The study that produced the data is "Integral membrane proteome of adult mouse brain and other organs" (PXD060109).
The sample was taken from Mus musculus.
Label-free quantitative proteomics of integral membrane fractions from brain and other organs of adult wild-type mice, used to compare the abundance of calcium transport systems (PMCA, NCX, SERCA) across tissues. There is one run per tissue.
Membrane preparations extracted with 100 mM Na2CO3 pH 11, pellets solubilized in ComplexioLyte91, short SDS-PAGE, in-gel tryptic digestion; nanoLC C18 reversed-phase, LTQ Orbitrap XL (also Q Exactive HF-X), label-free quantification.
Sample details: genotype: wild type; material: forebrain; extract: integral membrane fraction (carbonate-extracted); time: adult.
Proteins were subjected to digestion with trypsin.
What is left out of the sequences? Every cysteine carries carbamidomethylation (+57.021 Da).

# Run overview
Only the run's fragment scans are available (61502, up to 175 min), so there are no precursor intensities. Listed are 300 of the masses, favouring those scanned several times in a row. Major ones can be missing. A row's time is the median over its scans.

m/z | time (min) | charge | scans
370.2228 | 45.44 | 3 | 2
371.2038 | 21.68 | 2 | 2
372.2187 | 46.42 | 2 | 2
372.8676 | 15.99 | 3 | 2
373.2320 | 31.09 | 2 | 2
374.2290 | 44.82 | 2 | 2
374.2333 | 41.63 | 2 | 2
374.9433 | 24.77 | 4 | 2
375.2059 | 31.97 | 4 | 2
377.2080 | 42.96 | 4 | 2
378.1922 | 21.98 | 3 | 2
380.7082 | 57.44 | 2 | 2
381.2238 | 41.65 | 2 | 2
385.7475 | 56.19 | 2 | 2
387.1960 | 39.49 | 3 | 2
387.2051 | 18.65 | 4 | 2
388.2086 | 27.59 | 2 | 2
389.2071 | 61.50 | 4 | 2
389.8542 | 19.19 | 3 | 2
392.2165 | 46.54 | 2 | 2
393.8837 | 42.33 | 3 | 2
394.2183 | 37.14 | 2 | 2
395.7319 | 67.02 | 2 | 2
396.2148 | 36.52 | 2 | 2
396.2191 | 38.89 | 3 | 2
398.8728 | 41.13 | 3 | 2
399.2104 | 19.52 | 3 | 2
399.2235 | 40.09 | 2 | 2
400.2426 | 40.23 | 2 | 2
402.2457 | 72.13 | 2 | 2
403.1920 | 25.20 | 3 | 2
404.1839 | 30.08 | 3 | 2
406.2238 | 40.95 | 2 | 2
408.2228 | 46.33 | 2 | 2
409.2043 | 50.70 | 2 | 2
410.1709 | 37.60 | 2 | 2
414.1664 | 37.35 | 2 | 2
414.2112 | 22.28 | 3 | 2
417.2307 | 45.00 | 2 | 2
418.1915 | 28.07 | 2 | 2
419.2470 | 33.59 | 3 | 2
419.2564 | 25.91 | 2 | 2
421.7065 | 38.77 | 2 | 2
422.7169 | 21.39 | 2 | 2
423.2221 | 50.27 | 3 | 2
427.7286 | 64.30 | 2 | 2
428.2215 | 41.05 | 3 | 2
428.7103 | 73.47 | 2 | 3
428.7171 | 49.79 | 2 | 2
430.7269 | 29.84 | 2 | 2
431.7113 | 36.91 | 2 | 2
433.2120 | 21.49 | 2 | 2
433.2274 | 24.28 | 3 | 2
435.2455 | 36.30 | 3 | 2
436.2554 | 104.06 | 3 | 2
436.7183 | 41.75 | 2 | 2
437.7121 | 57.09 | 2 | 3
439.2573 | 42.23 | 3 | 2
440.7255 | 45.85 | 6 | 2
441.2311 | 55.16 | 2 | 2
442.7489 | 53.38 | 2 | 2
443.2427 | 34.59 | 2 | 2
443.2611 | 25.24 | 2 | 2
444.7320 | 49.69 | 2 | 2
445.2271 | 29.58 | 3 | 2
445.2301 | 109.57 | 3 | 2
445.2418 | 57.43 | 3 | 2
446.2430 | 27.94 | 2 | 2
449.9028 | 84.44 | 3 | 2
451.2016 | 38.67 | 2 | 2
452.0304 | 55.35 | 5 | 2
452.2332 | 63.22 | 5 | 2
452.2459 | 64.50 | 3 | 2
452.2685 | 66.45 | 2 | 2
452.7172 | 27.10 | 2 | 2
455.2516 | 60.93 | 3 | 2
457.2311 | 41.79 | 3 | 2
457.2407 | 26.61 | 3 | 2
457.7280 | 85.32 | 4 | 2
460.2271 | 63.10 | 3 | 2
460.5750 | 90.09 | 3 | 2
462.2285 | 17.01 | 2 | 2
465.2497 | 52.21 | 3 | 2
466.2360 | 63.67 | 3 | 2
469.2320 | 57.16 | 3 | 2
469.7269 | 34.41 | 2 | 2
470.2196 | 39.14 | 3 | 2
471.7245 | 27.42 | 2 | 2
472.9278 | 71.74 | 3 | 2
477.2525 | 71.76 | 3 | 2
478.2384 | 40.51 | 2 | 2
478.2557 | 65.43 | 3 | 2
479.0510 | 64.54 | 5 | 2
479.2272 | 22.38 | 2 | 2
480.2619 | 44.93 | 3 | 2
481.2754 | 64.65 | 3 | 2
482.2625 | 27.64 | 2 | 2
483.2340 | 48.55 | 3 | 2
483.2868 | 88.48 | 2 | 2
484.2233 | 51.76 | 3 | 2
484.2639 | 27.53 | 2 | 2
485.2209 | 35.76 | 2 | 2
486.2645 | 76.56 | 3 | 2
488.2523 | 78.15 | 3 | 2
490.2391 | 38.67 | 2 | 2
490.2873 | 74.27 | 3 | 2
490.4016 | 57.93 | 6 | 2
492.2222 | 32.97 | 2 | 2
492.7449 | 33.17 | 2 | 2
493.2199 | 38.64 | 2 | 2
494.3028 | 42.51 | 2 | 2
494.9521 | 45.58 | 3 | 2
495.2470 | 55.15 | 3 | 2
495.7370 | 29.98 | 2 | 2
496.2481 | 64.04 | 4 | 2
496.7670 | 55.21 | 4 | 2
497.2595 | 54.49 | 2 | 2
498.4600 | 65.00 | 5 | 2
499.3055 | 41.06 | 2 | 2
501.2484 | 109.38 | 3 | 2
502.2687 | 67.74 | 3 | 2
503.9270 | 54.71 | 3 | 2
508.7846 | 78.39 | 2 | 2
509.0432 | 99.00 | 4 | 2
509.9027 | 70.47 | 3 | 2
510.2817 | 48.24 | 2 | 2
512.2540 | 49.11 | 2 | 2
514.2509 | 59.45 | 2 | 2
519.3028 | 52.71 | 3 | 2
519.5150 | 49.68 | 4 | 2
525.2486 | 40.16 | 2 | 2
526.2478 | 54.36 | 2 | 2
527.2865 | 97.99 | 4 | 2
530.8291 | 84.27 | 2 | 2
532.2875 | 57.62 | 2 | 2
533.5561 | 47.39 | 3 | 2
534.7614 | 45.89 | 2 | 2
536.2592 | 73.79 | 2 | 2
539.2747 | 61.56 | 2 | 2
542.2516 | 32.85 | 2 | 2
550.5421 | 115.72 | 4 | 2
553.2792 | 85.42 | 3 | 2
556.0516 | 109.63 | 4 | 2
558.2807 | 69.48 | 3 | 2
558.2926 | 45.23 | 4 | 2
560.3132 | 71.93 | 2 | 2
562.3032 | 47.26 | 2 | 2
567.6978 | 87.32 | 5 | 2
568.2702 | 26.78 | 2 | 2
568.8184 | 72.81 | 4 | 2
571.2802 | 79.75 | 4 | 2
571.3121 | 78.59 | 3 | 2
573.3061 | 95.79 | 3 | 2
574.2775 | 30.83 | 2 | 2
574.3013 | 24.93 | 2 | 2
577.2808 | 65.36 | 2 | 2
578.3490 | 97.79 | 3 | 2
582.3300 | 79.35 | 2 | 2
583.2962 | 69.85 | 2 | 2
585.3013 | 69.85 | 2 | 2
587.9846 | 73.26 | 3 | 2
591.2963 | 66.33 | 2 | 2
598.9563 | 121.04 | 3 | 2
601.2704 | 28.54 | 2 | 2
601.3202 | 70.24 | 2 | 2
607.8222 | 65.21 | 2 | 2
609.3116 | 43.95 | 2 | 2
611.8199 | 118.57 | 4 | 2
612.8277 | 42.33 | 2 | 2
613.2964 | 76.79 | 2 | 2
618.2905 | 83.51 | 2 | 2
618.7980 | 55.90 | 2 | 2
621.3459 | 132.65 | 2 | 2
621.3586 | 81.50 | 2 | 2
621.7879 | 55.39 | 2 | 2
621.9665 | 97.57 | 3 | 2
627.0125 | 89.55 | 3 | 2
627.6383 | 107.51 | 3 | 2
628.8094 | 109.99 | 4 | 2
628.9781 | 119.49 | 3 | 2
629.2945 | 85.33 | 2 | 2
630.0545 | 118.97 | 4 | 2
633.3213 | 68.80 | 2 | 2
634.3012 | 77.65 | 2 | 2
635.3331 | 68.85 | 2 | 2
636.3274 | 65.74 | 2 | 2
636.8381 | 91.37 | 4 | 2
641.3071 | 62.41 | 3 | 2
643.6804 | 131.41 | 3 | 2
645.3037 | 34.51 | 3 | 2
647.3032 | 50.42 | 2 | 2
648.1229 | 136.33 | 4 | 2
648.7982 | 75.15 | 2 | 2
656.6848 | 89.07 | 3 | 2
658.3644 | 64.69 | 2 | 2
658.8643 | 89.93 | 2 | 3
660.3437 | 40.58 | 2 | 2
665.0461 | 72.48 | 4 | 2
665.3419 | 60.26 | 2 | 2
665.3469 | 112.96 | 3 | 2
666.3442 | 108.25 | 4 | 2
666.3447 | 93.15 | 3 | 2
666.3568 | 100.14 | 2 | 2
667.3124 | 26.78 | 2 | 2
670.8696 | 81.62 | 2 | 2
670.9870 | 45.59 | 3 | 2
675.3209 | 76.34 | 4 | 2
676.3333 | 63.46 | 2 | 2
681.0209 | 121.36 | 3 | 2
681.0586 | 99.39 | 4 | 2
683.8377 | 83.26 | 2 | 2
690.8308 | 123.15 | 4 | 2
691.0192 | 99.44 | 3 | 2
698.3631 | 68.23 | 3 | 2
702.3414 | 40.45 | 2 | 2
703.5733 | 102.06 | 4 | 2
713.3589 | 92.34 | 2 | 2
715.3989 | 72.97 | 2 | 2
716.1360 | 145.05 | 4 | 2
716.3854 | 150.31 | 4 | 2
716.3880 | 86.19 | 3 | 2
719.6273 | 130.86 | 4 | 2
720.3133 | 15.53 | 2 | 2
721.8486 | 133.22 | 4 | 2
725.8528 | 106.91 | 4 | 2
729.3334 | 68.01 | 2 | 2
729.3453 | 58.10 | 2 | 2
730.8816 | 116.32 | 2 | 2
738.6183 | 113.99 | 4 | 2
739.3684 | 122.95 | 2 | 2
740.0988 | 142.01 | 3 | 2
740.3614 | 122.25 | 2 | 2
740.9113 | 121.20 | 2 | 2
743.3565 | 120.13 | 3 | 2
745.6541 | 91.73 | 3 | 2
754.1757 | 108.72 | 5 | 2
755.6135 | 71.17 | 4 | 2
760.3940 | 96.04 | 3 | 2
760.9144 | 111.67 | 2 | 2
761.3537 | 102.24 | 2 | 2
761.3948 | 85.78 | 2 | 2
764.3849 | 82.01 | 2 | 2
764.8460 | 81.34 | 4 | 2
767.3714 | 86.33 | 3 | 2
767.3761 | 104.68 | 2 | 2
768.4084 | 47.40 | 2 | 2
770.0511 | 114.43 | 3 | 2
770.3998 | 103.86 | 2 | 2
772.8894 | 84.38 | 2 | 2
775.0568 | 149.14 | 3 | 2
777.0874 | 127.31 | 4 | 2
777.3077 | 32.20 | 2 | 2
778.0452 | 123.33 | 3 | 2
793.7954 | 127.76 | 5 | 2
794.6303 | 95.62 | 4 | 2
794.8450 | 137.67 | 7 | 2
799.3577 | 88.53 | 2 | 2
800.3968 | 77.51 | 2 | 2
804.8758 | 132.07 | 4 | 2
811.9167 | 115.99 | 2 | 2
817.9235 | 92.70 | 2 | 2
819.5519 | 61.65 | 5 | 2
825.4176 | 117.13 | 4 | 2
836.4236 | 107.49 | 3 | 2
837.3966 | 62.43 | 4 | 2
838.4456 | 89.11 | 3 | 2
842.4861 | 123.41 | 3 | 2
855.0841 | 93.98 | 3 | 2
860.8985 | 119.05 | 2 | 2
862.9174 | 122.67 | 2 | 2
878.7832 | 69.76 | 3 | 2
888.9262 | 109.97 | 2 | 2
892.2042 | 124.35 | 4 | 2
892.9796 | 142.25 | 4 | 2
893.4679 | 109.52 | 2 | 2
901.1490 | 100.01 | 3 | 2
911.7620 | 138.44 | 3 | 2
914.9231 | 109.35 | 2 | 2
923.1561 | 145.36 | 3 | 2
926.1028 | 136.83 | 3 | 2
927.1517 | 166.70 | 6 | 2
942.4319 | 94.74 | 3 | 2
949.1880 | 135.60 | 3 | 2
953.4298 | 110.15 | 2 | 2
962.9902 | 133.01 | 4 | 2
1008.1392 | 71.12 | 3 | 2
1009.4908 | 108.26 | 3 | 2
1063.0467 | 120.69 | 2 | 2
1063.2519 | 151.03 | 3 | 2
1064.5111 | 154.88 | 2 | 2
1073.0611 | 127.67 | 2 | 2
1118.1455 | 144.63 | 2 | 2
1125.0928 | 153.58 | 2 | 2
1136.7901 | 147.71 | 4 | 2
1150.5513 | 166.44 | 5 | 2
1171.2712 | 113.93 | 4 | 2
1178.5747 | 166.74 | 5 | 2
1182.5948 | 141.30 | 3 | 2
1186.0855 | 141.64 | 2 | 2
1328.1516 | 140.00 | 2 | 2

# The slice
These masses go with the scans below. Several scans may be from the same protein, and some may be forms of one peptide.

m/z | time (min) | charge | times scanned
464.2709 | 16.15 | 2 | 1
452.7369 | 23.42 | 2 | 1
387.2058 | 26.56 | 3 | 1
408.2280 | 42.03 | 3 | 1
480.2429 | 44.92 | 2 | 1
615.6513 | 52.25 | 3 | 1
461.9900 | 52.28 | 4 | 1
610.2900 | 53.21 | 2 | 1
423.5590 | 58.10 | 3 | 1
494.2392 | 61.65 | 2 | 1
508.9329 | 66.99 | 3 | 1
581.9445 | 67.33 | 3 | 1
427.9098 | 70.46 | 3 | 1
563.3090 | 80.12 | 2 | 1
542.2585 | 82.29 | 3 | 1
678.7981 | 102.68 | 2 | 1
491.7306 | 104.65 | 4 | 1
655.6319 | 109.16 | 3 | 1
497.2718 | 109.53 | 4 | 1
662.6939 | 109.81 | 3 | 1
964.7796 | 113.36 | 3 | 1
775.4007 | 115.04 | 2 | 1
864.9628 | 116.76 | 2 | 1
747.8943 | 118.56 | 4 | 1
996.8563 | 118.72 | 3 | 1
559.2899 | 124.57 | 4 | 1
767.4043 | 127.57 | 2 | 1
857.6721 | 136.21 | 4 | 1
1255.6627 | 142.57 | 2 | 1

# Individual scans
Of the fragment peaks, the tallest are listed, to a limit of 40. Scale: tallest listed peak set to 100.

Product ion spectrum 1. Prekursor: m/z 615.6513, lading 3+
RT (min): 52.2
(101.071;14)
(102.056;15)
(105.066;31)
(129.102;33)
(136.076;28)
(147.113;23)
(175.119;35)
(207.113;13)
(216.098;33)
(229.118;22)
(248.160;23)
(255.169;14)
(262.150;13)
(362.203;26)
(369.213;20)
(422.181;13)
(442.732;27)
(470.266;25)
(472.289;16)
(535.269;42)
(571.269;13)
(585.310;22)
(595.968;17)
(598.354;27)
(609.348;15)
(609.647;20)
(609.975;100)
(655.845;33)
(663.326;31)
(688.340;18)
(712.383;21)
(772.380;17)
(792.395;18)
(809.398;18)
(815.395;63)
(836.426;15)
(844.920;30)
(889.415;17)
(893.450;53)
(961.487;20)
ID: RAIEREEGQLQLCSR
Match probability: 99%
Protein: Glutamate receptor ionotropic, NMDA 1 (Grin1, P35438)
What each peak is:
* 175.119 = y(1)
* 262.150 = y(2)
* 422.181 = y(3)
* 535.269 = y(4)
* 663.326 = y(5)
* 961.487 = y(8)
* 688.340 = y(11)++
* 809.398 = y(13)++
* 844.920 = y(14)++
* 470.266 = b(4)
* 442.732 = b(7)++
* 655.845 = b(11)++
* 712.383 = b(12)++
* 792.395 = b(13)++
* 609.348 = b(5)-NH3
* 609.647 = precursor-H2O+++
* 609.975 = precursor-NH3+++
* 101.071 = imm(Q)
* 102.056 = imm(E)

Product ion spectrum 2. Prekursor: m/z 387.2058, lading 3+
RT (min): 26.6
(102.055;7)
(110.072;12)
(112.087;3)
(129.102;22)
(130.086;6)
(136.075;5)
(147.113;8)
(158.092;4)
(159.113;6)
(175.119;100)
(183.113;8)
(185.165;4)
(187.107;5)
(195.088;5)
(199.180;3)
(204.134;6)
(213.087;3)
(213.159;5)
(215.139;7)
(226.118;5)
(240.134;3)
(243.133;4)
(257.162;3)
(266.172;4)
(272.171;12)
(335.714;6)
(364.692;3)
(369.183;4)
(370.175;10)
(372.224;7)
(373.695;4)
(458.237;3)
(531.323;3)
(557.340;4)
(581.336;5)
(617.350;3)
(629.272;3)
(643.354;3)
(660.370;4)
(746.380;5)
ID: QVSVEEAKNR
Match probability: 60%
Protein: Ras-related protein Ral-A (Rala, P63321), if the peptide is right
What each peak is:
* 175.119 = y(1)
* 746.380 = y(6)
* 373.695 = y(6)++
* 158.092 = y(1)-NH3
* 364.692 = y(6)-H2O++
* 458.237 = y(8)-NH3++
* 102.055 = imm(E)
* 112.087 = imm(R-NH3)

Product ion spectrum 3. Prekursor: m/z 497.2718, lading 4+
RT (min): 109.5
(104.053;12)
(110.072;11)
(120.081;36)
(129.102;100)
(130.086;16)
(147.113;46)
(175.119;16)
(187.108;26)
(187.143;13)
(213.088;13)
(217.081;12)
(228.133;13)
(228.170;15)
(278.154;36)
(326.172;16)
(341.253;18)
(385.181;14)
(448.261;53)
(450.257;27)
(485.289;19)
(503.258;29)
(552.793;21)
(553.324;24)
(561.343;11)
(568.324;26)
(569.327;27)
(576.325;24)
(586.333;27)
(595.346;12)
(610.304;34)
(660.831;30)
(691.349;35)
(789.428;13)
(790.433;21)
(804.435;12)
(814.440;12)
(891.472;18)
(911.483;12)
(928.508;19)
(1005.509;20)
ID: VKIPDLTDVNSIDKWSR
Match probability: 99%
Protein: Gamma-aminobutyric acid receptor subunit beta-1 (Gabrb1, P50571)
What each peak is:
* 175.119 = y(1)
* 576.325 = y(4)
* 691.349 = y(5)
* 804.435 = y(6)
* 891.472 = y(7)
* 1005.509 = y(8)
* 503.258 = y(8)++
* 552.793 = y(9)++
* 610.304 = y(10)++
* 660.831 = y(11)++
* 228.170 = b(2)
* 341.253 = b(3)
* 326.172 = internal IPD
Probably mixed in: KGWLTINNIGIMK (3+, m/z 496.62): y(1) 147.113, y(2) 278.154, y(4) 448.261, b(4) 485.289, y(5) 561.343, b(5) 586.333, y(7) 789.428

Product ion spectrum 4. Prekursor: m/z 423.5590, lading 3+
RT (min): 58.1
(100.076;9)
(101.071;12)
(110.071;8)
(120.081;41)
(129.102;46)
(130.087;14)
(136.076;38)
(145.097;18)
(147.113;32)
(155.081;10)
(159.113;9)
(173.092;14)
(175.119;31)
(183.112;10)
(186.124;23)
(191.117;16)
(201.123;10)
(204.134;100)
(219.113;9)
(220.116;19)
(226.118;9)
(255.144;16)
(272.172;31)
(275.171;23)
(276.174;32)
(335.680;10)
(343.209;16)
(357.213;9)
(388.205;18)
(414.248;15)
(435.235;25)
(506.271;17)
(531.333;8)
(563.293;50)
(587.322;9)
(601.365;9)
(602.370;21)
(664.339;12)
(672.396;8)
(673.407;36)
ID: KVEFTTGAYPR
Match probability: 99%
Protein: Gamma-aminobutyric acid receptor subunit beta-1 (Gabrb1, P50571)
What each peak is:
* 175.119 = y(1)
* 272.172 = y(2)
* 435.235 = y(3)
* 506.271 = y(4)
* 563.293 = y(5)
* 664.339 = y(6)
* 357.213 = b(3)
* 255.144 = y(2)-NH3
* 587.322 = b(5)-H2O
* 120.081 = imm(F)
* 136.076 = imm(Y)

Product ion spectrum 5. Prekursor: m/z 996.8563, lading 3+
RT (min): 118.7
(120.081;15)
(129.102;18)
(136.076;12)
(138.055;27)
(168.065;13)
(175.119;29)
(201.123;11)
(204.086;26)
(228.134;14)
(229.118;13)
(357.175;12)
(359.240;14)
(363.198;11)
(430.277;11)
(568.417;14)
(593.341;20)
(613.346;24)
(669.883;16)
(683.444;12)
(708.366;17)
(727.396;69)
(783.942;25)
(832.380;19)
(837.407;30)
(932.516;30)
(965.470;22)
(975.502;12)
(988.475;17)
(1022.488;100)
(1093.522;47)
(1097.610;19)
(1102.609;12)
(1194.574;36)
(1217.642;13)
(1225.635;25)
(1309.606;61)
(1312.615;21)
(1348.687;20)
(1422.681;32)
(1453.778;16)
ID: KKVVLDGEEVQIDILDTAGQEDYAAIR
Match probability: 99%
Protein: Ras-related protein Ral-A (Rala, P63321) (or a close relative)
What each peak is:
* 175.119 = y(1)
* 359.240 = y(3)
* 430.277 = y(4)
* 593.341 = y(5)
* 708.366 = y(6)
* 837.407 = y(7)
* 965.470 = y(8)
* 1022.488 = y(9)
* 1093.522 = y(10)
* 1194.574 = y(11)
* 1309.606 = y(12)
* 1422.681 = y(13)
* 129.102 = b(2)++
* 568.417 = b(5)
* 683.444 = b(6)
* 1097.610 = b(10)
* 613.346 = b(11)++
* 669.883 = b(12)++
* 1453.778 = b(13)
* 727.396 = b(13)++
* 783.942 = b(14)++
* 201.123 = internal LD-CO
* 228.134 = internal VQ
* 229.118 = internal LD
* 357.175 = internal EVQ
* 136.076 = imm(Y)

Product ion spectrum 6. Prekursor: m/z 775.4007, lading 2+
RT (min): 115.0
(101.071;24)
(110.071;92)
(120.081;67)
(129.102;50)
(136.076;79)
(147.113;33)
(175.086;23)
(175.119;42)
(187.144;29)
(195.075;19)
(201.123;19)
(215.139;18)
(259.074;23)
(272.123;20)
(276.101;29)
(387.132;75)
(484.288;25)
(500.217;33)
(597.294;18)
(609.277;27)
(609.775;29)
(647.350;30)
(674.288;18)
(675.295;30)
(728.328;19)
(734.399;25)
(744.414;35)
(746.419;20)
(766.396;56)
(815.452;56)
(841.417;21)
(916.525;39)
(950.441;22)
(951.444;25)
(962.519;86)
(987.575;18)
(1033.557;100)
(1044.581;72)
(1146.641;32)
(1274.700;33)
ID: QM[Oxidation]QLAFAAVNVWR
Match probability: 99%
Protein: Glutamate receptor ionotropic, NMDA 1 (Grin1, P35438)
What each peak is:
* 175.119 = y(1)
* 744.414 = y(6)
* 815.452 = y(7)
* 962.519 = y(8)
* 1033.557 = y(9)
* 1146.641 = y(10)
* 1274.700 = y(11)
* 276.101 = b(2)
* 259.074 = b(2)-NH3
* 387.132 = b(3)-NH3
* 500.217 = b(4)-NH3
* 101.071 = a(1)
* 766.396 = precursor-H2O++
* 120.081 = imm(F)

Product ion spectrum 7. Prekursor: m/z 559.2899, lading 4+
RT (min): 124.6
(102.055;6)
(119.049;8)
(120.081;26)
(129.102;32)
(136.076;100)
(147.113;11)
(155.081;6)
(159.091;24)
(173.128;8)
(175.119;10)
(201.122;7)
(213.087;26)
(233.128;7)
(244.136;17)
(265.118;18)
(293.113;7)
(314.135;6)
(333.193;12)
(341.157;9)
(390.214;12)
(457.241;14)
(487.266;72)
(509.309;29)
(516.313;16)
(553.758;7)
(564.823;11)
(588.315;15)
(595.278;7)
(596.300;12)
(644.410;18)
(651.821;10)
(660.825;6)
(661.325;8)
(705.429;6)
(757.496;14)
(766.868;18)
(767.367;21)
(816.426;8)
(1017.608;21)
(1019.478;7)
ID: YEEDKFYLEPYLKEVIR
Match probability: 90%
Protein: Cytochrome b-c1 complex subunit 7 (Uqcrb, Q9D855)
What each peak is:
* 175.119 = y(1)
* 516.313 = y(4)
* 644.410 = y(5)
* 757.496 = y(6)
* 1017.608 = y(8)
* 509.309 = y(8)++
* 293.113 = b(2)
* 564.823 = y(9)-H2O++
* 265.118 = a(2)
* 102.055 = imm(E)
* 120.081 = imm(F)
* 136.076 = imm(Y)
Probably mixed in: DDFRKELDSITPDITPGWK (4+, m/z 559.03): y(1) 147.113, y(2) 333.193, y(3) 390.214, y(4) 487.266, y(5) 588.315, y(7) 816.426, b(8) 1019.478

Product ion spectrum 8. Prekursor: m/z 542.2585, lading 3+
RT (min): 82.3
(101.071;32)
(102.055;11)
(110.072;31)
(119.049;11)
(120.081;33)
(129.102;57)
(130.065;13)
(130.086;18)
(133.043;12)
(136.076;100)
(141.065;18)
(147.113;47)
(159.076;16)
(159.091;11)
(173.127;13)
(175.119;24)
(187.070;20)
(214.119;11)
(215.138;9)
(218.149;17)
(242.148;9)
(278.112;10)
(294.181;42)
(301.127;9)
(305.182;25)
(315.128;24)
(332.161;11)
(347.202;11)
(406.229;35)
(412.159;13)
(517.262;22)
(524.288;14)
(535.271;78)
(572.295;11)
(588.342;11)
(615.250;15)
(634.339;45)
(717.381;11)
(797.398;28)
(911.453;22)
ID: ADQWNVNYVETSAK
Match probability: 99%
Protein: Ras-related protein Ral-A (Rala, P63321)
What each peak is:
* 147.113 = y(1)
* 218.149 = y(2)
* 305.182 = y(3)
* 406.229 = y(4)
* 535.271 = y(5)
* 634.339 = y(6)
* 797.398 = y(7)
* 911.453 = y(8)
* 187.070 = b(2)
* 315.128 = b(3)
* 615.250 = b(5)
* 129.102 = y(1)-H2O
* 130.086 = y(1)-NH3
* 517.262 = y(5)-H2O
* 159.076 = a(2)
* 214.119 = internal NV
* 278.112 = internal NY
* 301.127 = internal WN
* 101.071 = imm(Q)
* 102.055 = imm(E)
* 136.076 = imm(Y)
* 159.091 = imm(W)

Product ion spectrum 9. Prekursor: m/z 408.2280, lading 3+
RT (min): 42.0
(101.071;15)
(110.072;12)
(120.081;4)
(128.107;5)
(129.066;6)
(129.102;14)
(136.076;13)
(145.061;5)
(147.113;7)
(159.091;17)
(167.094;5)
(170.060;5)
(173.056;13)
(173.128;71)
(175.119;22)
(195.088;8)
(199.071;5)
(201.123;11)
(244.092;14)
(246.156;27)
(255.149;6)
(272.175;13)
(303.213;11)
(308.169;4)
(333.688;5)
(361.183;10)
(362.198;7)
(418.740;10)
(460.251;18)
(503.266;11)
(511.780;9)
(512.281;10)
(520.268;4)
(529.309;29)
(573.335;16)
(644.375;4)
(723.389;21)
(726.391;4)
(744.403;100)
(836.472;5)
ID: TVWLGHPEKR
Match probability: 99%
Protein: Probable phospholipid-transporting ATPase IIA (Atp9a, O70228)
What each peak is:
* 175.119 = y(1)
* 303.213 = y(2)
* 529.309 = y(4)
* 333.688 = y(5)++
* 723.389 = y(6)
* 362.198 = y(6)++
* 836.472 = y(7)
* 418.740 = y(7)++
* 511.780 = y(8)++
* 201.123 = b(2)
* 512.281 = y(4)-NH3
* 503.266 = y(8)-NH3++
* 173.128 = a(2)
* 167.094 = internal GH-CO
* 195.088 = internal GH
* 308.169 = internal LGH
* 110.072 = imm(H)
* 159.091 = imm(W)

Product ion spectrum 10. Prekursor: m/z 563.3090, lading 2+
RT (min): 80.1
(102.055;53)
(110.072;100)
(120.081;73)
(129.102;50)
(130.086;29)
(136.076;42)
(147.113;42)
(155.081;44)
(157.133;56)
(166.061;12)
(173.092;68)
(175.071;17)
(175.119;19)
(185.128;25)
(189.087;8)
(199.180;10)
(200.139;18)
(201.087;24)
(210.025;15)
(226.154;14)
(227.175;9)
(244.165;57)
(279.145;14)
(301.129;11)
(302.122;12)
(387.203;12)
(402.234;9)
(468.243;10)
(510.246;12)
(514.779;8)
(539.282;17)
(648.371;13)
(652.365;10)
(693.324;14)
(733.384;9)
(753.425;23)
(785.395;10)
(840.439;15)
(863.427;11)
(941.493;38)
ID: AITSTLASSFK
Match probability: 99%
Protein: Glutamate receptor ionotropic, NMDA 1 (Grin1, P35438)
What each peak is:
* 147.113 = y(1)
* 468.243 = y(4)
* 539.282 = y(5)
* 652.365 = y(6)
* 840.439 = y(8)
* 941.493 = y(9)
* 185.128 = b(2)
* 129.102 = y(1)-H2O
* 130.086 = y(1)-NH3
* 157.133 = a(2)
* 120.081 = imm(F)

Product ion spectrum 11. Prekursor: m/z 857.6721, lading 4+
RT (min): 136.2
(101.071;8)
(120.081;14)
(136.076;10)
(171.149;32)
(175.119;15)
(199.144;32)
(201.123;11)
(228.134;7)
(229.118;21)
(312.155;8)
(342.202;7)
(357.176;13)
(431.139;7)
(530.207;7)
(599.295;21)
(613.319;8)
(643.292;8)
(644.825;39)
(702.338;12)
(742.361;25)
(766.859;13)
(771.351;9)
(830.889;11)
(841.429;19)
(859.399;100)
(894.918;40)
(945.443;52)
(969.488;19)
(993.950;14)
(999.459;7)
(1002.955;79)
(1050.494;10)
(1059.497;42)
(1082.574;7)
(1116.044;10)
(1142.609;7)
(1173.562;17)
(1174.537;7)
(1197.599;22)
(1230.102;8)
ID: VVLDGEEVQIDILDTAGQEDYAAIRDNYFR
Match probability: 99%
Protein: Ras-related protein Ral-A (Rala, P63321) (or a close relative)
What each peak is:
* 175.119 = y(1)
* 599.295 = y(4)
* 644.825 = y(10)++
* 702.338 = y(11)++
* 766.859 = y(12)++
* 830.889 = y(13)++
* 859.399 = y(14)++
* 894.918 = y(15)++
* 945.443 = y(16)++
* 1002.955 = y(17)++
* 1059.497 = y(18)++
* 1116.044 = y(19)++
* 1173.562 = y(20)++
* 1230.102 = y(21)++
* 199.144 = b(2)
* 613.319 = b(6)
* 742.361 = b(7)
* 841.429 = b(8)
* 969.488 = b(9)
* 1082.574 = b(10)
* 1197.599 = b(11)
* 993.950 = y(17)-H2O++
* 1050.494 = y(18)-H2O++
* 171.149 = a(2)
* 201.123 = internal LD-CO
* 228.134 = internal VQ
* 229.118 = internal LD
* 342.202 = internal IDI
* 357.176 = internal EVQ
* 431.139 = internal DGEE
* 101.071 = imm(Q)
* 120.081 = imm(F)
* 136.076 = imm(Y)

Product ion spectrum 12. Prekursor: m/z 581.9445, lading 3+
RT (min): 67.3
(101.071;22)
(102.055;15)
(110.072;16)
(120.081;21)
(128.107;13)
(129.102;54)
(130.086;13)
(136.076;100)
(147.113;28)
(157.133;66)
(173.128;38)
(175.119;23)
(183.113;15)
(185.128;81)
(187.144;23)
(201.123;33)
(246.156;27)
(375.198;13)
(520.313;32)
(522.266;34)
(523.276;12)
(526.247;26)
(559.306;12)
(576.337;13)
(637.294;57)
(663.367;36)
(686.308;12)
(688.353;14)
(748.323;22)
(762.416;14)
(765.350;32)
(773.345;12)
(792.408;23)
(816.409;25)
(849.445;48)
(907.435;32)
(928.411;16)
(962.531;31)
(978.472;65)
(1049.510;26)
ID: KSLTEEQYQDFEAR
Match probability: 99%
Protein: Probable phospholipid-transporting ATPase IIA (Atp9a, O70228)
What each peak is:
* 175.119 = y(1)
* 246.156 = y(2)
* 375.198 = y(3)
* 522.266 = y(4)
* 637.294 = y(5)
* 765.350 = y(6)
* 928.411 = y(7)
* 559.306 = b(5)
* 688.353 = b(6)
* 816.409 = b(7)
* 748.323 = y(6)-NH3
* 101.071 = imm(Q)
* 102.055 = imm(E)
* 120.081 = imm(F)
* 136.076 = imm(Y)
Probably mixed in: VTLSNQPYIK (2+, m/z 581.83): y(1) 147.113, b(2) 201.123, y(4) 520.313, y(6) 762.416, y(7) 849.445, y(8) 962.531

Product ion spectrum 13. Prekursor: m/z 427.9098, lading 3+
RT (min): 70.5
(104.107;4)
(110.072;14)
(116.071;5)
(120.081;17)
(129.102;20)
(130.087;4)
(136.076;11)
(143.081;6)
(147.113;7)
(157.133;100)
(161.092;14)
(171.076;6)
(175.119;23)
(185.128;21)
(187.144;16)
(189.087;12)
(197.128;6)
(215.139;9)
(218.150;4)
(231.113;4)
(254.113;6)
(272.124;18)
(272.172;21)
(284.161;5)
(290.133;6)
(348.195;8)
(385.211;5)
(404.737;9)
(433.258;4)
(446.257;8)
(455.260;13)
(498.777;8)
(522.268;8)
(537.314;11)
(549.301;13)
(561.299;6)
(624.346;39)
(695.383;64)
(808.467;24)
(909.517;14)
Against scan 10, the neutral mass is about 156.10 Da heavier. Shared peaks include that scan's b(2). Shifted by that mass: that scan's y(4) to 624.346 (y(5) here), y(5) to 695.383 (y(6) here), y(6) to 808.467 (y(7) here).
ID: AITSTLASSFKR
Match probability: 99%
Protein: Glutamate receptor ionotropic, NMDA 1 (Grin1, P35438)
What each peak is:
* 175.119 = y(1)
* 537.314 = y(4)
* 624.346 = y(5)
* 695.383 = y(6)
* 348.195 = y(6)++
* 808.467 = y(7)
* 404.737 = y(7)++
* 909.517 = y(8)
* 455.260 = y(8)++
* 498.777 = y(9)++
* 549.301 = y(10)++
* 185.128 = b(2)
* 433.258 = y(3)-NH3
* 446.257 = y(8)-H2O++
* 157.133 = a(2)
* 161.092 = internal TS-CO
* 171.076 = internal TS-H2O
* 187.144 = internal IT-CO
* 189.087 = internal TS
* 197.128 = internal IT-H2O
* 215.139 = internal IT
* 272.124 = internal TST-H2O
* 290.133 = internal TST
* 120.081 = imm(F)

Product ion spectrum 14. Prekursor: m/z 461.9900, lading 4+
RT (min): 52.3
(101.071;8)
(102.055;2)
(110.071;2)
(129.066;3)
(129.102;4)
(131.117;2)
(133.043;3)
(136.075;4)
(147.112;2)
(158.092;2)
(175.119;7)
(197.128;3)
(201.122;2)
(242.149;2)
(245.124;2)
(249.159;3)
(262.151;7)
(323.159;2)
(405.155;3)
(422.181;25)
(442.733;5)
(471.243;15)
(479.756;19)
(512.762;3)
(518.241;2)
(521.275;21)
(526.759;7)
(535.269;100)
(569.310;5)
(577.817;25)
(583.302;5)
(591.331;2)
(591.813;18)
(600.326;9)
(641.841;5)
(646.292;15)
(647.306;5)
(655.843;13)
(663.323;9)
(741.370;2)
Same neutral mass as scan 1, at another charge and at about the same time. The peaks in common include that scan's b(7)++, b(11)++, y(1), y(2), y(3), y(4) and y(5).
ID: RAIEREEGQLQLCSR
Match probability: 99%
Protein: Glutamate receptor ionotropic, NMDA 1 (Grin1, P35438)
What each peak is:
* 175.119 = y(1)
* 262.151 = y(2)
* 422.181 = y(3)
* 535.269 = y(4)
* 663.323 = y(5)
* 442.733 = b(7)++
* 471.243 = b(8)++
* 591.813 = b(10)++
* 655.843 = b(11)++
* 158.092 = y(1)-NH3
* 245.124 = y(2)-NH3
* 405.155 = y(3)-NH3
* 518.241 = y(4)-NH3
* 646.292 = y(5)-NH3
* 323.159 = y(5)-H2O++
* 526.759 = b(9)-NH3++
* 583.302 = b(10)-NH3++
* 242.149 = internal QL
* 101.071 = imm(Q)
* 102.055 = imm(E)
* 133.043 = imm(C(cam))

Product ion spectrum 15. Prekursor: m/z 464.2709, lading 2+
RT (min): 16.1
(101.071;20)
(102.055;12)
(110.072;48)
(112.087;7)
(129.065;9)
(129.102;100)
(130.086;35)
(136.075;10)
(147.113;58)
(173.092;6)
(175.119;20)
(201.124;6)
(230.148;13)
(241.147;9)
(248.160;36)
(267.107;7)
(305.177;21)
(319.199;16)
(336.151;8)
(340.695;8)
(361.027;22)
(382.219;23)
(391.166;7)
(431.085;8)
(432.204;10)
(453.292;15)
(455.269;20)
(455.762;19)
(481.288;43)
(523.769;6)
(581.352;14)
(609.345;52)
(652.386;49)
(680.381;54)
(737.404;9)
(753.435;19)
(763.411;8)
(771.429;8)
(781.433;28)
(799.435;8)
ID: RGPAVQATK
Match probability: 99%
Protein: Unconventional myosin-VI (Myo6, Q64331)
What each peak is:
* 147.113 = y(1)
* 248.160 = y(2)
* 319.199 = y(3)
* 771.429 = y(8)
* 382.219 = b(4)
* 481.288 = b(5)
* 241.147 = b(5)++
* 609.345 = b(6)
* 305.177 = b(6)++
* 680.381 = b(7)
* 340.695 = b(7)++
* 781.433 = b(8)
* 129.102 = y(1)-H2O
* 130.086 = y(1)-NH3
* 230.148 = y(2)-H2O
* 453.292 = a(5)
* 581.352 = a(6)
* 652.386 = a(7)
* 753.435 = a(8)
* 455.269 = precursor-H2O++
* 455.762 = precursor-NH3++
* 173.092 = internal AT
* 101.071 = imm(Q)
* 112.087 = imm(R-NH3)

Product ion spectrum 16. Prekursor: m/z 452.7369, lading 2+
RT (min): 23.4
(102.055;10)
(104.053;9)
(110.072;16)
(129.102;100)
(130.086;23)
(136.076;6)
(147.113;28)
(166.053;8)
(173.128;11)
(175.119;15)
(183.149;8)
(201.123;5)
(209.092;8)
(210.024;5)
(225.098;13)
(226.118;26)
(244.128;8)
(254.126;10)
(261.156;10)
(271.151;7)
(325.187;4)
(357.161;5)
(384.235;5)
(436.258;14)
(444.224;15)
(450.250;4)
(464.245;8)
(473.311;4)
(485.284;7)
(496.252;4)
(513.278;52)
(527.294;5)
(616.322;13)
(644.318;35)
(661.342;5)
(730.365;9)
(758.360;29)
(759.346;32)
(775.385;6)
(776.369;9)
ID: NRLEMNK
Match probability: 99%
Protein: Gamma-aminobutyric acid receptor subunit beta-1 (Gabrb1, P50571)
What each peak is:
* 147.113 = y(1)
* 261.156 = y(2)
* 271.151 = b(2)
* 384.235 = b(3)
* 513.278 = b(4)
* 644.318 = b(5)
* 758.360 = b(6)
* 129.102 = y(1)-H2O
* 130.086 = y(1)-NH3
* 244.128 = y(2)-NH3
* 254.126 = b(2)-NH3
* 496.252 = b(4)-NH3
* 485.284 = a(4)
* 616.322 = a(5)
* 730.365 = a(6)
* 444.224 = precursor-NH3++
* 102.055 = imm(E)
* 104.053 = imm(M)

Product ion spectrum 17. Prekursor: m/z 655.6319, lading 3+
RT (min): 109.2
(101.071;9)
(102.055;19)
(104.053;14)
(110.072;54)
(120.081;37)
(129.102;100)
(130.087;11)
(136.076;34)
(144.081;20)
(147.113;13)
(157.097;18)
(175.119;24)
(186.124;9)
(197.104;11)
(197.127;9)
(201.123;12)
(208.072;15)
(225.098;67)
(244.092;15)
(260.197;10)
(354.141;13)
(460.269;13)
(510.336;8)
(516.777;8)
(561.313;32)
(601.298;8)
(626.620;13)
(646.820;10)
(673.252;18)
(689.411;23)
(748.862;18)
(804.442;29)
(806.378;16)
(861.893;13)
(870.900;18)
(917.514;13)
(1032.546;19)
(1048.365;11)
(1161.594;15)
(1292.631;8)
ID: SHEN[Deamidated]GFMEDLDKTWVR
Match probability: 99%
Protein: Glutamate receptor ionotropic, NMDA 1 (Grin1, P35438)
What each peak is:
* 175.119 = y(1)
* 460.269 = y(3)
* 561.313 = y(4)
* 689.411 = y(5)
* 804.442 = y(6)
* 917.514 = y(7)
* 1032.546 = y(8)
* 516.777 = y(8)++
* 1161.594 = y(9)
* 1292.631 = y(10)
* 646.820 = y(10)++
* 748.862 = y(12)++
* 806.378 = y(13)++
* 870.900 = y(14)++
* 626.620 = y(15)+++
* 225.098 = b(2)
* 354.141 = b(3)
* 673.252 = b(6)
* 1048.365 = b(9)
* 861.893 = y(14)-H2O++
* 197.104 = a(2)
* 102.055 = imm(E)
* 104.053 = imm(M)
* 110.072 = imm(H)
* 120.081 = imm(F)

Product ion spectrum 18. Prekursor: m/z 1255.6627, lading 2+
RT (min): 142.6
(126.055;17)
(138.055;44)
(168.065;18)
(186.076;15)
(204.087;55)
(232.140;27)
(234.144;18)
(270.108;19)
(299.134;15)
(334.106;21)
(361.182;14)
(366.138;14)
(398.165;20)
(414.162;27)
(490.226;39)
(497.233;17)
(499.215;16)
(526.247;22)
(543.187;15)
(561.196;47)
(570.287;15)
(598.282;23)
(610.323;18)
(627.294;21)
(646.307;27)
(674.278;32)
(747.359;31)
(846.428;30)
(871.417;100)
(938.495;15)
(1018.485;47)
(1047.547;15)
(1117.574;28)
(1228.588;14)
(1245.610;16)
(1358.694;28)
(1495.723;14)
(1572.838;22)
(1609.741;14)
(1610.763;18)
ID: TPGDQVLNLTILQVFPFTYESK
Match probability: 99%
Protein: Probable phospholipid-transporting ATPase IIA (Atp9a, O70228)
What each peak is:
* 234.144 = y(2)
* 526.247 = y(4)
* 627.294 = y(5)
* 871.417 = y(7)
* 1018.485 = y(8)
* 1245.610 = y(10)
* 1358.694 = y(11)
* 1572.838 = y(13)
* 499.215 = b(5)
* 598.282 = b(6)
* 938.495 = b(9)
* 1228.588 = y(10)-NH3
* 570.287 = a(6)
* 270.108 = internal PGD
* 398.165 = internal PGDQ
* 497.233 = internal PGDQV

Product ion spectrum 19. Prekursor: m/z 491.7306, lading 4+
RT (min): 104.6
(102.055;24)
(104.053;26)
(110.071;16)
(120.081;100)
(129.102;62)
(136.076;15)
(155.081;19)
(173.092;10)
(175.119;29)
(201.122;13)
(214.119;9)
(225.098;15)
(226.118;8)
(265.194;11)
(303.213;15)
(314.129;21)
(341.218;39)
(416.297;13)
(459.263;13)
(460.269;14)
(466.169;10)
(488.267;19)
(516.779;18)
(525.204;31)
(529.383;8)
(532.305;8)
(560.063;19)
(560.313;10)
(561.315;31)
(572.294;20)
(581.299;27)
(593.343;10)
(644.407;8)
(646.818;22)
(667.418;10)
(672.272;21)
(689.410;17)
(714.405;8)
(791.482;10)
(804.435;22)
Against scan 17, this peptide measures about 0.98 Da lighter. Recurring here: that scan's b(2), y(1), y(3), y(4), y(5), y(6), y(8)++ and y(10)++. Shifted by that mass: that scan's b(6) to 672.272.
ID: SHENGFMEDLDKTWVR
Match probability: 99%
Protein: Glutamate receptor ionotropic, NMDA 1 (Grin1, P35438)
What each peak is:
* 175.119 = y(1)
* 460.269 = y(3)
* 561.315 = y(4)
* 689.410 = y(5)
* 804.435 = y(6)
* 459.263 = y(7)++
* 516.779 = y(8)++
* 581.299 = y(9)++
* 646.818 = y(10)++
* 225.098 = b(2)
* 525.204 = b(5)
* 672.272 = b(6)
* 572.294 = y(9)-H2O++
* 102.055 = imm(E)
* 104.053 = imm(M)
* 110.071 = imm(H)
* 120.081 = imm(F)

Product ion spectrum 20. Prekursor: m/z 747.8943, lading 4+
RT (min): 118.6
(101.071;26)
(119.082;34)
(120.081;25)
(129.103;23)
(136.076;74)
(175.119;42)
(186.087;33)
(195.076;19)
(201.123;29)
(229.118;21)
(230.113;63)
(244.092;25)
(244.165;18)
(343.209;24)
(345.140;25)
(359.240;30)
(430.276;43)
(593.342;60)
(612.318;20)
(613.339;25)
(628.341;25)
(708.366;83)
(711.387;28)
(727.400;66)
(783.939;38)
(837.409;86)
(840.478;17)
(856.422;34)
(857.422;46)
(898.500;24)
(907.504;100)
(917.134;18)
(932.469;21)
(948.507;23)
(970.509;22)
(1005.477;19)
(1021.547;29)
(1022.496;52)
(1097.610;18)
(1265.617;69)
Same neutral mass as scan 5, in a different charge state and at about the same time. Recurring here: that scan's b(14)++, y(1), y(3), y(4), y(5), y(6), y(7) and y(9).
ID: KKVVLDGEEVQIDILDTAGQEDYAAIR
Match probability: 99%
Protein: Ras-related protein Ral-A (Rala, P63321) (or a close relative)
What each peak is:
* 175.119 = y(1)
* 359.240 = y(3)
* 430.276 = y(4)
* 593.342 = y(5)
* 708.366 = y(6)
* 837.409 = y(7)
* 1022.496 = y(9)
* 129.103 = b(2)++
* 1097.610 = b(10)
* 613.339 = b(11)++
* 727.400 = b(13)++
* 783.939 = b(14)++
* 840.478 = b(15)++
* 948.507 = b(17)++
* 1005.477 = y(9)-NH3
* 186.087 = internal GQ
* 201.123 = internal LD-CO
* 229.118 = internal LD
* 230.113 = internal TAG
* 345.140 = internal DTAG
* 101.071 = imm(Q)
* 136.076 = imm(Y)

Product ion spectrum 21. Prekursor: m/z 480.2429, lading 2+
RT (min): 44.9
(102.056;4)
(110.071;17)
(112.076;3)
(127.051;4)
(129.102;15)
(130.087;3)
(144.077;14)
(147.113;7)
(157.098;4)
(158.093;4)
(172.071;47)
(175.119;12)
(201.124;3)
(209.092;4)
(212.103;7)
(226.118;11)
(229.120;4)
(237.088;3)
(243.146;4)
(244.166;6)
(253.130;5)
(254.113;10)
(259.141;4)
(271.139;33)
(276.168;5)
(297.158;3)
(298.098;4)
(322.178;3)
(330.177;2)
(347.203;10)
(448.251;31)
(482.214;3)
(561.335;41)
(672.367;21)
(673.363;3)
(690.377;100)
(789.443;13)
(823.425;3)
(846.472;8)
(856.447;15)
ID: HCLAFSPK
Match probability: 80%
Protein: Protein shisa-4 (Shisa4, Q8CA71), if the peptide is right
What each peak is:
* 147.113 = y(1)
* 244.166 = y(2)
* 298.098 = b(2)
* 482.214 = b(4)
* 129.102 = y(1)-H2O
* 130.087 = y(1)-NH3
* 110.071 = imm(H)
Probably mixed in: NGVELTATR (2+, m/z 480.76): b(2) 172.071, y(1) 175.119, b(3) 271.139, y(2) 276.168, y(3) 347.203, y(4) 448.251, y(5) 561.335, y(6) 690.377, y(7) 789.443, y(8) 846.472

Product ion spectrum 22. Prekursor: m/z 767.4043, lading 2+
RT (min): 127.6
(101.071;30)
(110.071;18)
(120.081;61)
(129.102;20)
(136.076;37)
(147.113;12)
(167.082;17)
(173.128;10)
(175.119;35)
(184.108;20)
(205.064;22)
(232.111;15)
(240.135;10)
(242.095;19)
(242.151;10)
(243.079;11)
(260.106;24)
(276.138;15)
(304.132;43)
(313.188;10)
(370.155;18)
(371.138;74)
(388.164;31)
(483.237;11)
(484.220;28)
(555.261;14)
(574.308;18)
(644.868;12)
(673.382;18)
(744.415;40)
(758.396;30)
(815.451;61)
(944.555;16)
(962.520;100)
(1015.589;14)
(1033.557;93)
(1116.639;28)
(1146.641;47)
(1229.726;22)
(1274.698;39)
Against scan 6, this peptide measures about 15.99 Da lighter. The peaks in common include scan 6's y(1), y(6), y(7), y(8), y(9), y(10) and y(11). Moved by the same mass: scan 6's b(2) to 260.106.
ID: QMQLAFAAVNVWR
Match probability: 99%
Protein: Glutamate receptor ionotropic, NMDA 1 (Grin1, P35438)
What each peak is:
* 175.119 = y(1)
* 574.308 = y(4)
* 673.382 = y(5)
* 744.415 = y(6)
* 815.451 = y(7)
* 962.520 = y(8)
* 1033.557 = y(9)
* 1146.641 = y(10)
* 1274.698 = y(11)
* 260.106 = b(2)
* 388.164 = b(3)
* 242.095 = b(2)-H2O
* 243.079 = b(2)-NH3
* 370.155 = b(3)-H2O
* 371.138 = b(3)-NH3
* 483.237 = b(4)-H2O
* 484.220 = b(4)-NH3
* 555.261 = b(5)-NH3
* 101.071 = a(1)
* 232.111 = a(2)
* 758.396 = precursor-H2O++
* 242.151 = internal QL
* 313.188 = internal QLA
* 120.081 = imm(F)

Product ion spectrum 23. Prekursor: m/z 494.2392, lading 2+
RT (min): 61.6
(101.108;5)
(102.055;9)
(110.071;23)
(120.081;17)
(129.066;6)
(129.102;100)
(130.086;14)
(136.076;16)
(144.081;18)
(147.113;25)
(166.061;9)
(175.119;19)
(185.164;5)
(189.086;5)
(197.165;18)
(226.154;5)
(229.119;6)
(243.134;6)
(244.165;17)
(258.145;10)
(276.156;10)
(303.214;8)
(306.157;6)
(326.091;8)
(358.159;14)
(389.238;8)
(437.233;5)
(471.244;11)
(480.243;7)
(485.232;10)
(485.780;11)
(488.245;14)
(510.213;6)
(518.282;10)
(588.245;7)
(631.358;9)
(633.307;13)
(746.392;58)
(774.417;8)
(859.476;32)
ID: [Formyl]-HCLAFSPK
Match probability: 90%
Protein: Protein shisa-4 (Shisa4, Q8CA71)
What each peak is:
* 147.113 = y(1)
* 244.165 = y(2)
* 166.061 = b(1)
* 326.091 = b(2)
* 510.213 = b(4)
* 129.102 = y(1)-H2O
* 130.086 = y(1)-NH3
* 226.154 = y(2)-H2O
* 485.232 = precursor-H2O++
* 101.108 = imm(K)
* 110.071 = imm(H)
* 120.081 = imm(F)

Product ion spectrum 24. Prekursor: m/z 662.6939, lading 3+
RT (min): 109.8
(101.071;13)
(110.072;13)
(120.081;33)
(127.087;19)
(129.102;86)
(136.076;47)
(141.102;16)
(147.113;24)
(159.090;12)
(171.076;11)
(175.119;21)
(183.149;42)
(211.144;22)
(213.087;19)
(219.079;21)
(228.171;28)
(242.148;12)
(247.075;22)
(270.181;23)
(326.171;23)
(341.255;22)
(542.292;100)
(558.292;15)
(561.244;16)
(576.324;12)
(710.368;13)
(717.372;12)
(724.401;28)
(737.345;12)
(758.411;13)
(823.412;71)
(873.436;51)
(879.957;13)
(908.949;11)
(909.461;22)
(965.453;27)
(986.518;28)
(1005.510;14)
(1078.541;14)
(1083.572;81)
The same neutral mass as scan 3, at another charge and at about the same time. Shared peaks include that scan's b(2), b(3), y(1), y(4) and y(8).
ID: VKIPDLTDVNSIDKWSR
Match probability: 90%
Protein: Gamma-aminobutyric acid receptor subunit beta-1 (Gabrb1, P50571)
What each peak is:
* 175.119 = y(1)
* 576.324 = y(4)
* 1005.510 = y(8)
* 717.372 = y(12)++
* 823.412 = y(14)++
* 879.957 = y(15)++
* 228.171 = b(2)
* 341.255 = b(3)
* 211.144 = b(2)-NH3
* 326.171 = internal IPD
* 159.090 = imm(W)

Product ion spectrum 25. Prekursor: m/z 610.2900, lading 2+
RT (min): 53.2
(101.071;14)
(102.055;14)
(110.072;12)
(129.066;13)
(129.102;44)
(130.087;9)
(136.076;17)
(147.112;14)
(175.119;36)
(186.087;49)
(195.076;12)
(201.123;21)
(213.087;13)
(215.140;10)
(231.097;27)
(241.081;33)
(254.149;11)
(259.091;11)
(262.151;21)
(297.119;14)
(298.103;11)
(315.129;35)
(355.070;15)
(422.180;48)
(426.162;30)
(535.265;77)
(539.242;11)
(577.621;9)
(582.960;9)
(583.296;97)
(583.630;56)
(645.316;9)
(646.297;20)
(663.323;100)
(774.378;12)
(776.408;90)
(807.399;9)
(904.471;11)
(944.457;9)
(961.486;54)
Compared with scan 14, this peptide measures about 625.37 Da lighter. The peaks in common include scan 14's y(1), y(2), y(3), y(4) and y(5).
ID: EEGQLQLCSR
Match probability: 99%
Protein: Glutamate receptor ionotropic, NMDA 1 (Grin1, P35438)
What each peak is:
* 175.119 = y(1)
* 262.151 = y(2)
* 422.180 = y(3)
* 535.265 = y(4)
* 663.323 = y(5)
* 776.408 = y(6)
* 904.471 = y(7)
* 961.486 = y(8)
* 259.091 = b(2)
* 645.316 = y(5)-H2O
* 646.297 = y(5)-NH3
* 944.457 = y(8)-NH3
* 241.081 = b(2)-H2O
* 298.103 = b(3)-H2O
* 426.162 = b(4)-H2O
* 539.242 = b(5)-H2O
* 102.055 = a(1)
* 231.097 = a(2)
* 186.087 = internal GQ
* 297.119 = internal EGQ-H2O
* 315.129 = internal EGQ
* 101.071 = imm(Q)

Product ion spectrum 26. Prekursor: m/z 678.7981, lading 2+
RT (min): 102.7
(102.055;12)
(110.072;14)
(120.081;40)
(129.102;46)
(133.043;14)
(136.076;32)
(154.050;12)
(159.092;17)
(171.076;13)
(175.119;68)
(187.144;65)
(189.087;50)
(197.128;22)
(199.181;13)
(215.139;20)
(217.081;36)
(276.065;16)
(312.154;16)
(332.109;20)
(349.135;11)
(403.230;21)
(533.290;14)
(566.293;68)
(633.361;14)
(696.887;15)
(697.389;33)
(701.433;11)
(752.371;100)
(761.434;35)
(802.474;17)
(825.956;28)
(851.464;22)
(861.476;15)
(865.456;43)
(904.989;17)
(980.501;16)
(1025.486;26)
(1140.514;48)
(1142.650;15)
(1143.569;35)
ID: SEDCLWYLDR
Match probability: 99%
Protein: Protein shisa-4 (Shisa4, Q8CA71)
What each peak is:
* 175.119 = y(1)
* 403.230 = y(3)
* 566.293 = y(4)
* 752.371 = y(5)
* 865.456 = y(6)
* 1025.486 = y(7)
* 1140.514 = y(8)
* 217.081 = b(2)
* 332.109 = b(3)
* 189.087 = a(2)
* 276.065 = internal DC
* 102.055 = imm(E)
* 133.043 = imm(C(cam))
* 136.076 = imm(Y)
* 159.092 = imm(W)

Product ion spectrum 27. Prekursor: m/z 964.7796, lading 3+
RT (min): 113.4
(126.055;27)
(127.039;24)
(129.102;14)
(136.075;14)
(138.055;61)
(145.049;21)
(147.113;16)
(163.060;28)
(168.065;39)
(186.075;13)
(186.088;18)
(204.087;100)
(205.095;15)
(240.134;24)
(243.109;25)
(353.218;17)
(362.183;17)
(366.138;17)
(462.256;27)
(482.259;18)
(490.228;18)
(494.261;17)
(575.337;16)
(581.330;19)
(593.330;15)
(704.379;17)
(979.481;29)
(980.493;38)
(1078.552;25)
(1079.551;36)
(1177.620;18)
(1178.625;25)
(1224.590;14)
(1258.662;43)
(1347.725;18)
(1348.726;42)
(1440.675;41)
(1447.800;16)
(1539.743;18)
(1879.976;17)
ID: not identified

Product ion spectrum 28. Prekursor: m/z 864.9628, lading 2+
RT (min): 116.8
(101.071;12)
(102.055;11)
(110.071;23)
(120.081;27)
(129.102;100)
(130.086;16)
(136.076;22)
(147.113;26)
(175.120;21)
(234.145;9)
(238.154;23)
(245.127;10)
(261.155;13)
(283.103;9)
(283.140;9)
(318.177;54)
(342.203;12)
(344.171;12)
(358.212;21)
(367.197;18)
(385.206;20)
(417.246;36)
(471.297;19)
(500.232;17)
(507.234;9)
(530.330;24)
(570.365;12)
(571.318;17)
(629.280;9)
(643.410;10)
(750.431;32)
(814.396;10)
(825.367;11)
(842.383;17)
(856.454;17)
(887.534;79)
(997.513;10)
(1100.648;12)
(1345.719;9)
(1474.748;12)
ID: [Formyl]-VKEDENVPFLLVGNK
Match probability: 90%
Protein: Ras-related protein Ral-A (Rala, P63321)
What each peak is:
* 147.113 = y(1)
* 261.155 = y(2)
* 318.177 = y(3)
* 417.246 = y(4)
* 530.330 = y(5)
* 643.410 = y(6)
* 887.534 = y(8)
* 1100.648 = y(10)
* 385.206 = b(3)
* 500.232 = b(4)
* 629.280 = b(5)
* 842.383 = b(7)
* 129.102 = y(1)-H2O
* 130.086 = y(1)-NH3
* 238.154 = b(2)-H2O
* 367.197 = b(3)-H2O
* 825.367 = b(7)-NH3
* 814.396 = a(7)
* 856.454 = precursor-NH3++
* 245.127 = internal PF
* 358.212 = internal PFL
* 471.297 = internal PFLL
* 570.365 = internal PFLLV
* 102.055 = imm(E)
* 120.081 = imm(F)

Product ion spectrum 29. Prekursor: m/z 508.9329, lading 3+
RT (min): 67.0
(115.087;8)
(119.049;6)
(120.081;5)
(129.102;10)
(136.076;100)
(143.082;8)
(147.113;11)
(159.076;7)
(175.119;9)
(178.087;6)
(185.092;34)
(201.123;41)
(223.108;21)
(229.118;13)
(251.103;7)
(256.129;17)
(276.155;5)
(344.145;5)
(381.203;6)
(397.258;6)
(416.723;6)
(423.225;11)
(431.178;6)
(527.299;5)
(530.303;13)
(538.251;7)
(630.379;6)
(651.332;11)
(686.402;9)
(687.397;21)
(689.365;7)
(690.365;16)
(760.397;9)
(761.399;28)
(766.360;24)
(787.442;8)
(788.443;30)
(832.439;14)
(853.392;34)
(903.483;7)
ID: TGTLTQNEMVFKR
Match probability: 60%
Protein: Probable phospholipid-transporting ATPase IIA (Atp9a, O70228) (or a close relative), if the peptide is right
What each peak is:
* 175.119 = y(1)
* 159.076 = b(2)
* 120.081 = imm(F)
Probably mixed in: YSDLDFEK (2+, m/z 508.73): y(1) 147.113, b(2) 251.103, y(2) 276.155, y(3) 423.225, y(4) 538.251, y(5) 651.332, y(6) 766.360, y(7) 853.392

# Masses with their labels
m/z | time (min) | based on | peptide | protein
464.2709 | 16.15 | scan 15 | RGPAVQATK | Myo6
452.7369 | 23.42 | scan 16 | NRLEMNK | Gabrb1
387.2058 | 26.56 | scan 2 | QVSVEEAKNR (uncertain) | Rala, if the peptide is right
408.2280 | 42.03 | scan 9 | TVWLGHPEKR | Atp9a
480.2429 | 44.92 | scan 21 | HCLAFSPK (uncertain) | Shisa4, if the peptide is right
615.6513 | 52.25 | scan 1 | RAIEREEGQLQLCSR | Grin1
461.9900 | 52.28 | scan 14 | RAIEREEGQLQLCSR | Grin1
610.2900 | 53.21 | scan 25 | EEGQLQLCSR | Grin1
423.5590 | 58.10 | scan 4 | KVEFTTGAYPR | Gabrb1
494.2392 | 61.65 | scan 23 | [Formyl]-HCLAFSPK | Shisa4
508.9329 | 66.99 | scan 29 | TGTLTQNEMVFKR (uncertain) | Atp9a (or a close relative), if the peptide is right
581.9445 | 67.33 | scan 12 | KSLTEEQYQDFEAR | Atp9a
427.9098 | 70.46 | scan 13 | AITSTLASSFKR | Grin1
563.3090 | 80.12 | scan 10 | AITSTLASSFK | Grin1
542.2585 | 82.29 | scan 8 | ADQWNVNYVETSAK | Rala
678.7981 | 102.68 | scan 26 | SEDCLWYLDR | Shisa4
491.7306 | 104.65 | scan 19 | SHENGFMEDLDKTWVR | Grin1
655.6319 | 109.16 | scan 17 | SHEN[Deamidated]GFMEDLDKTWVR | Grin1
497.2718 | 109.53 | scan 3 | VKIPDLTDVNSIDKWSR | Gabrb1
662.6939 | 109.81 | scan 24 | VKIPDLTDVNSIDKWSR | Gabrb1
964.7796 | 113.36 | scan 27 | unlabelled | -
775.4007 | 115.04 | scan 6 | QM[Oxidation]QLAFAAVNVWR | Grin1
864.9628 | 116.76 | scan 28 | [Formyl]-VKEDENVPFLLVGNK | Rala
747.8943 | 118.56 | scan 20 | KKVVLDGEEVQIDILDTAGQEDYAAIR | Rala (or a close relative)
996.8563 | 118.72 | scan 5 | KKVVLDGEEVQIDILDTAGQEDYAAIR | Rala (or a close relative)
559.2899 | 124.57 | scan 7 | YEEDKFYLEPYLKEVIR | Uqcrb
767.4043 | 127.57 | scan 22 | QMQLAFAAVNVWR | Grin1
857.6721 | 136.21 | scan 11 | VVLDGEEVQIDILDTAGQEDYAAIRDNYFR | Rala (or a close relative)
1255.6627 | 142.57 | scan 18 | TPGDQVLNLTILQVFPFTYESK | Atp9a

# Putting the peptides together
- Scans 1, 6, 10, 13, 14, 17, 19, 22 and 25: 6 peptides of Glutamate receptor ionotropic, NMDA 1 (Grin1, P35438). These scans cover residues 779-794, 847-859, 882-893 and 920-934 of its 938 residues.
- Scans 3, 4, 16 and 24: 3 peptides of Gamma-aminobutyric acid receptor subunit beta-1 (Gabrb1, P50571). These scans cover residues 222-232, 352-358 and 438-454 of its 474 residues.
- Scans 5, 8, 11, 20 and 28: 4 peptides of Ras-related protein Ral-A (Rala, P63321). These scans cover residues 53-84, 114-128 and 146-159 of its 206 residues. 2 of the peptides could also come from a close relative. Scan 2 may belong here too.
- Scans 9, 12 and 18: 3 peptides of Probable phospholipid-transporting ATPase IIA (Atp9a, O70228). These scans cover residues 40-49, 528-549 and 604-617 of its 1047 residues. Scan 29 may belong here too.
- Scans 23 and 26: 2 peptides of Protein shisa-4 (Shisa4, Q8CA71). These scans cover residues 28-37 and 77-84 of its 197 residues. Scan 21 may belong here too.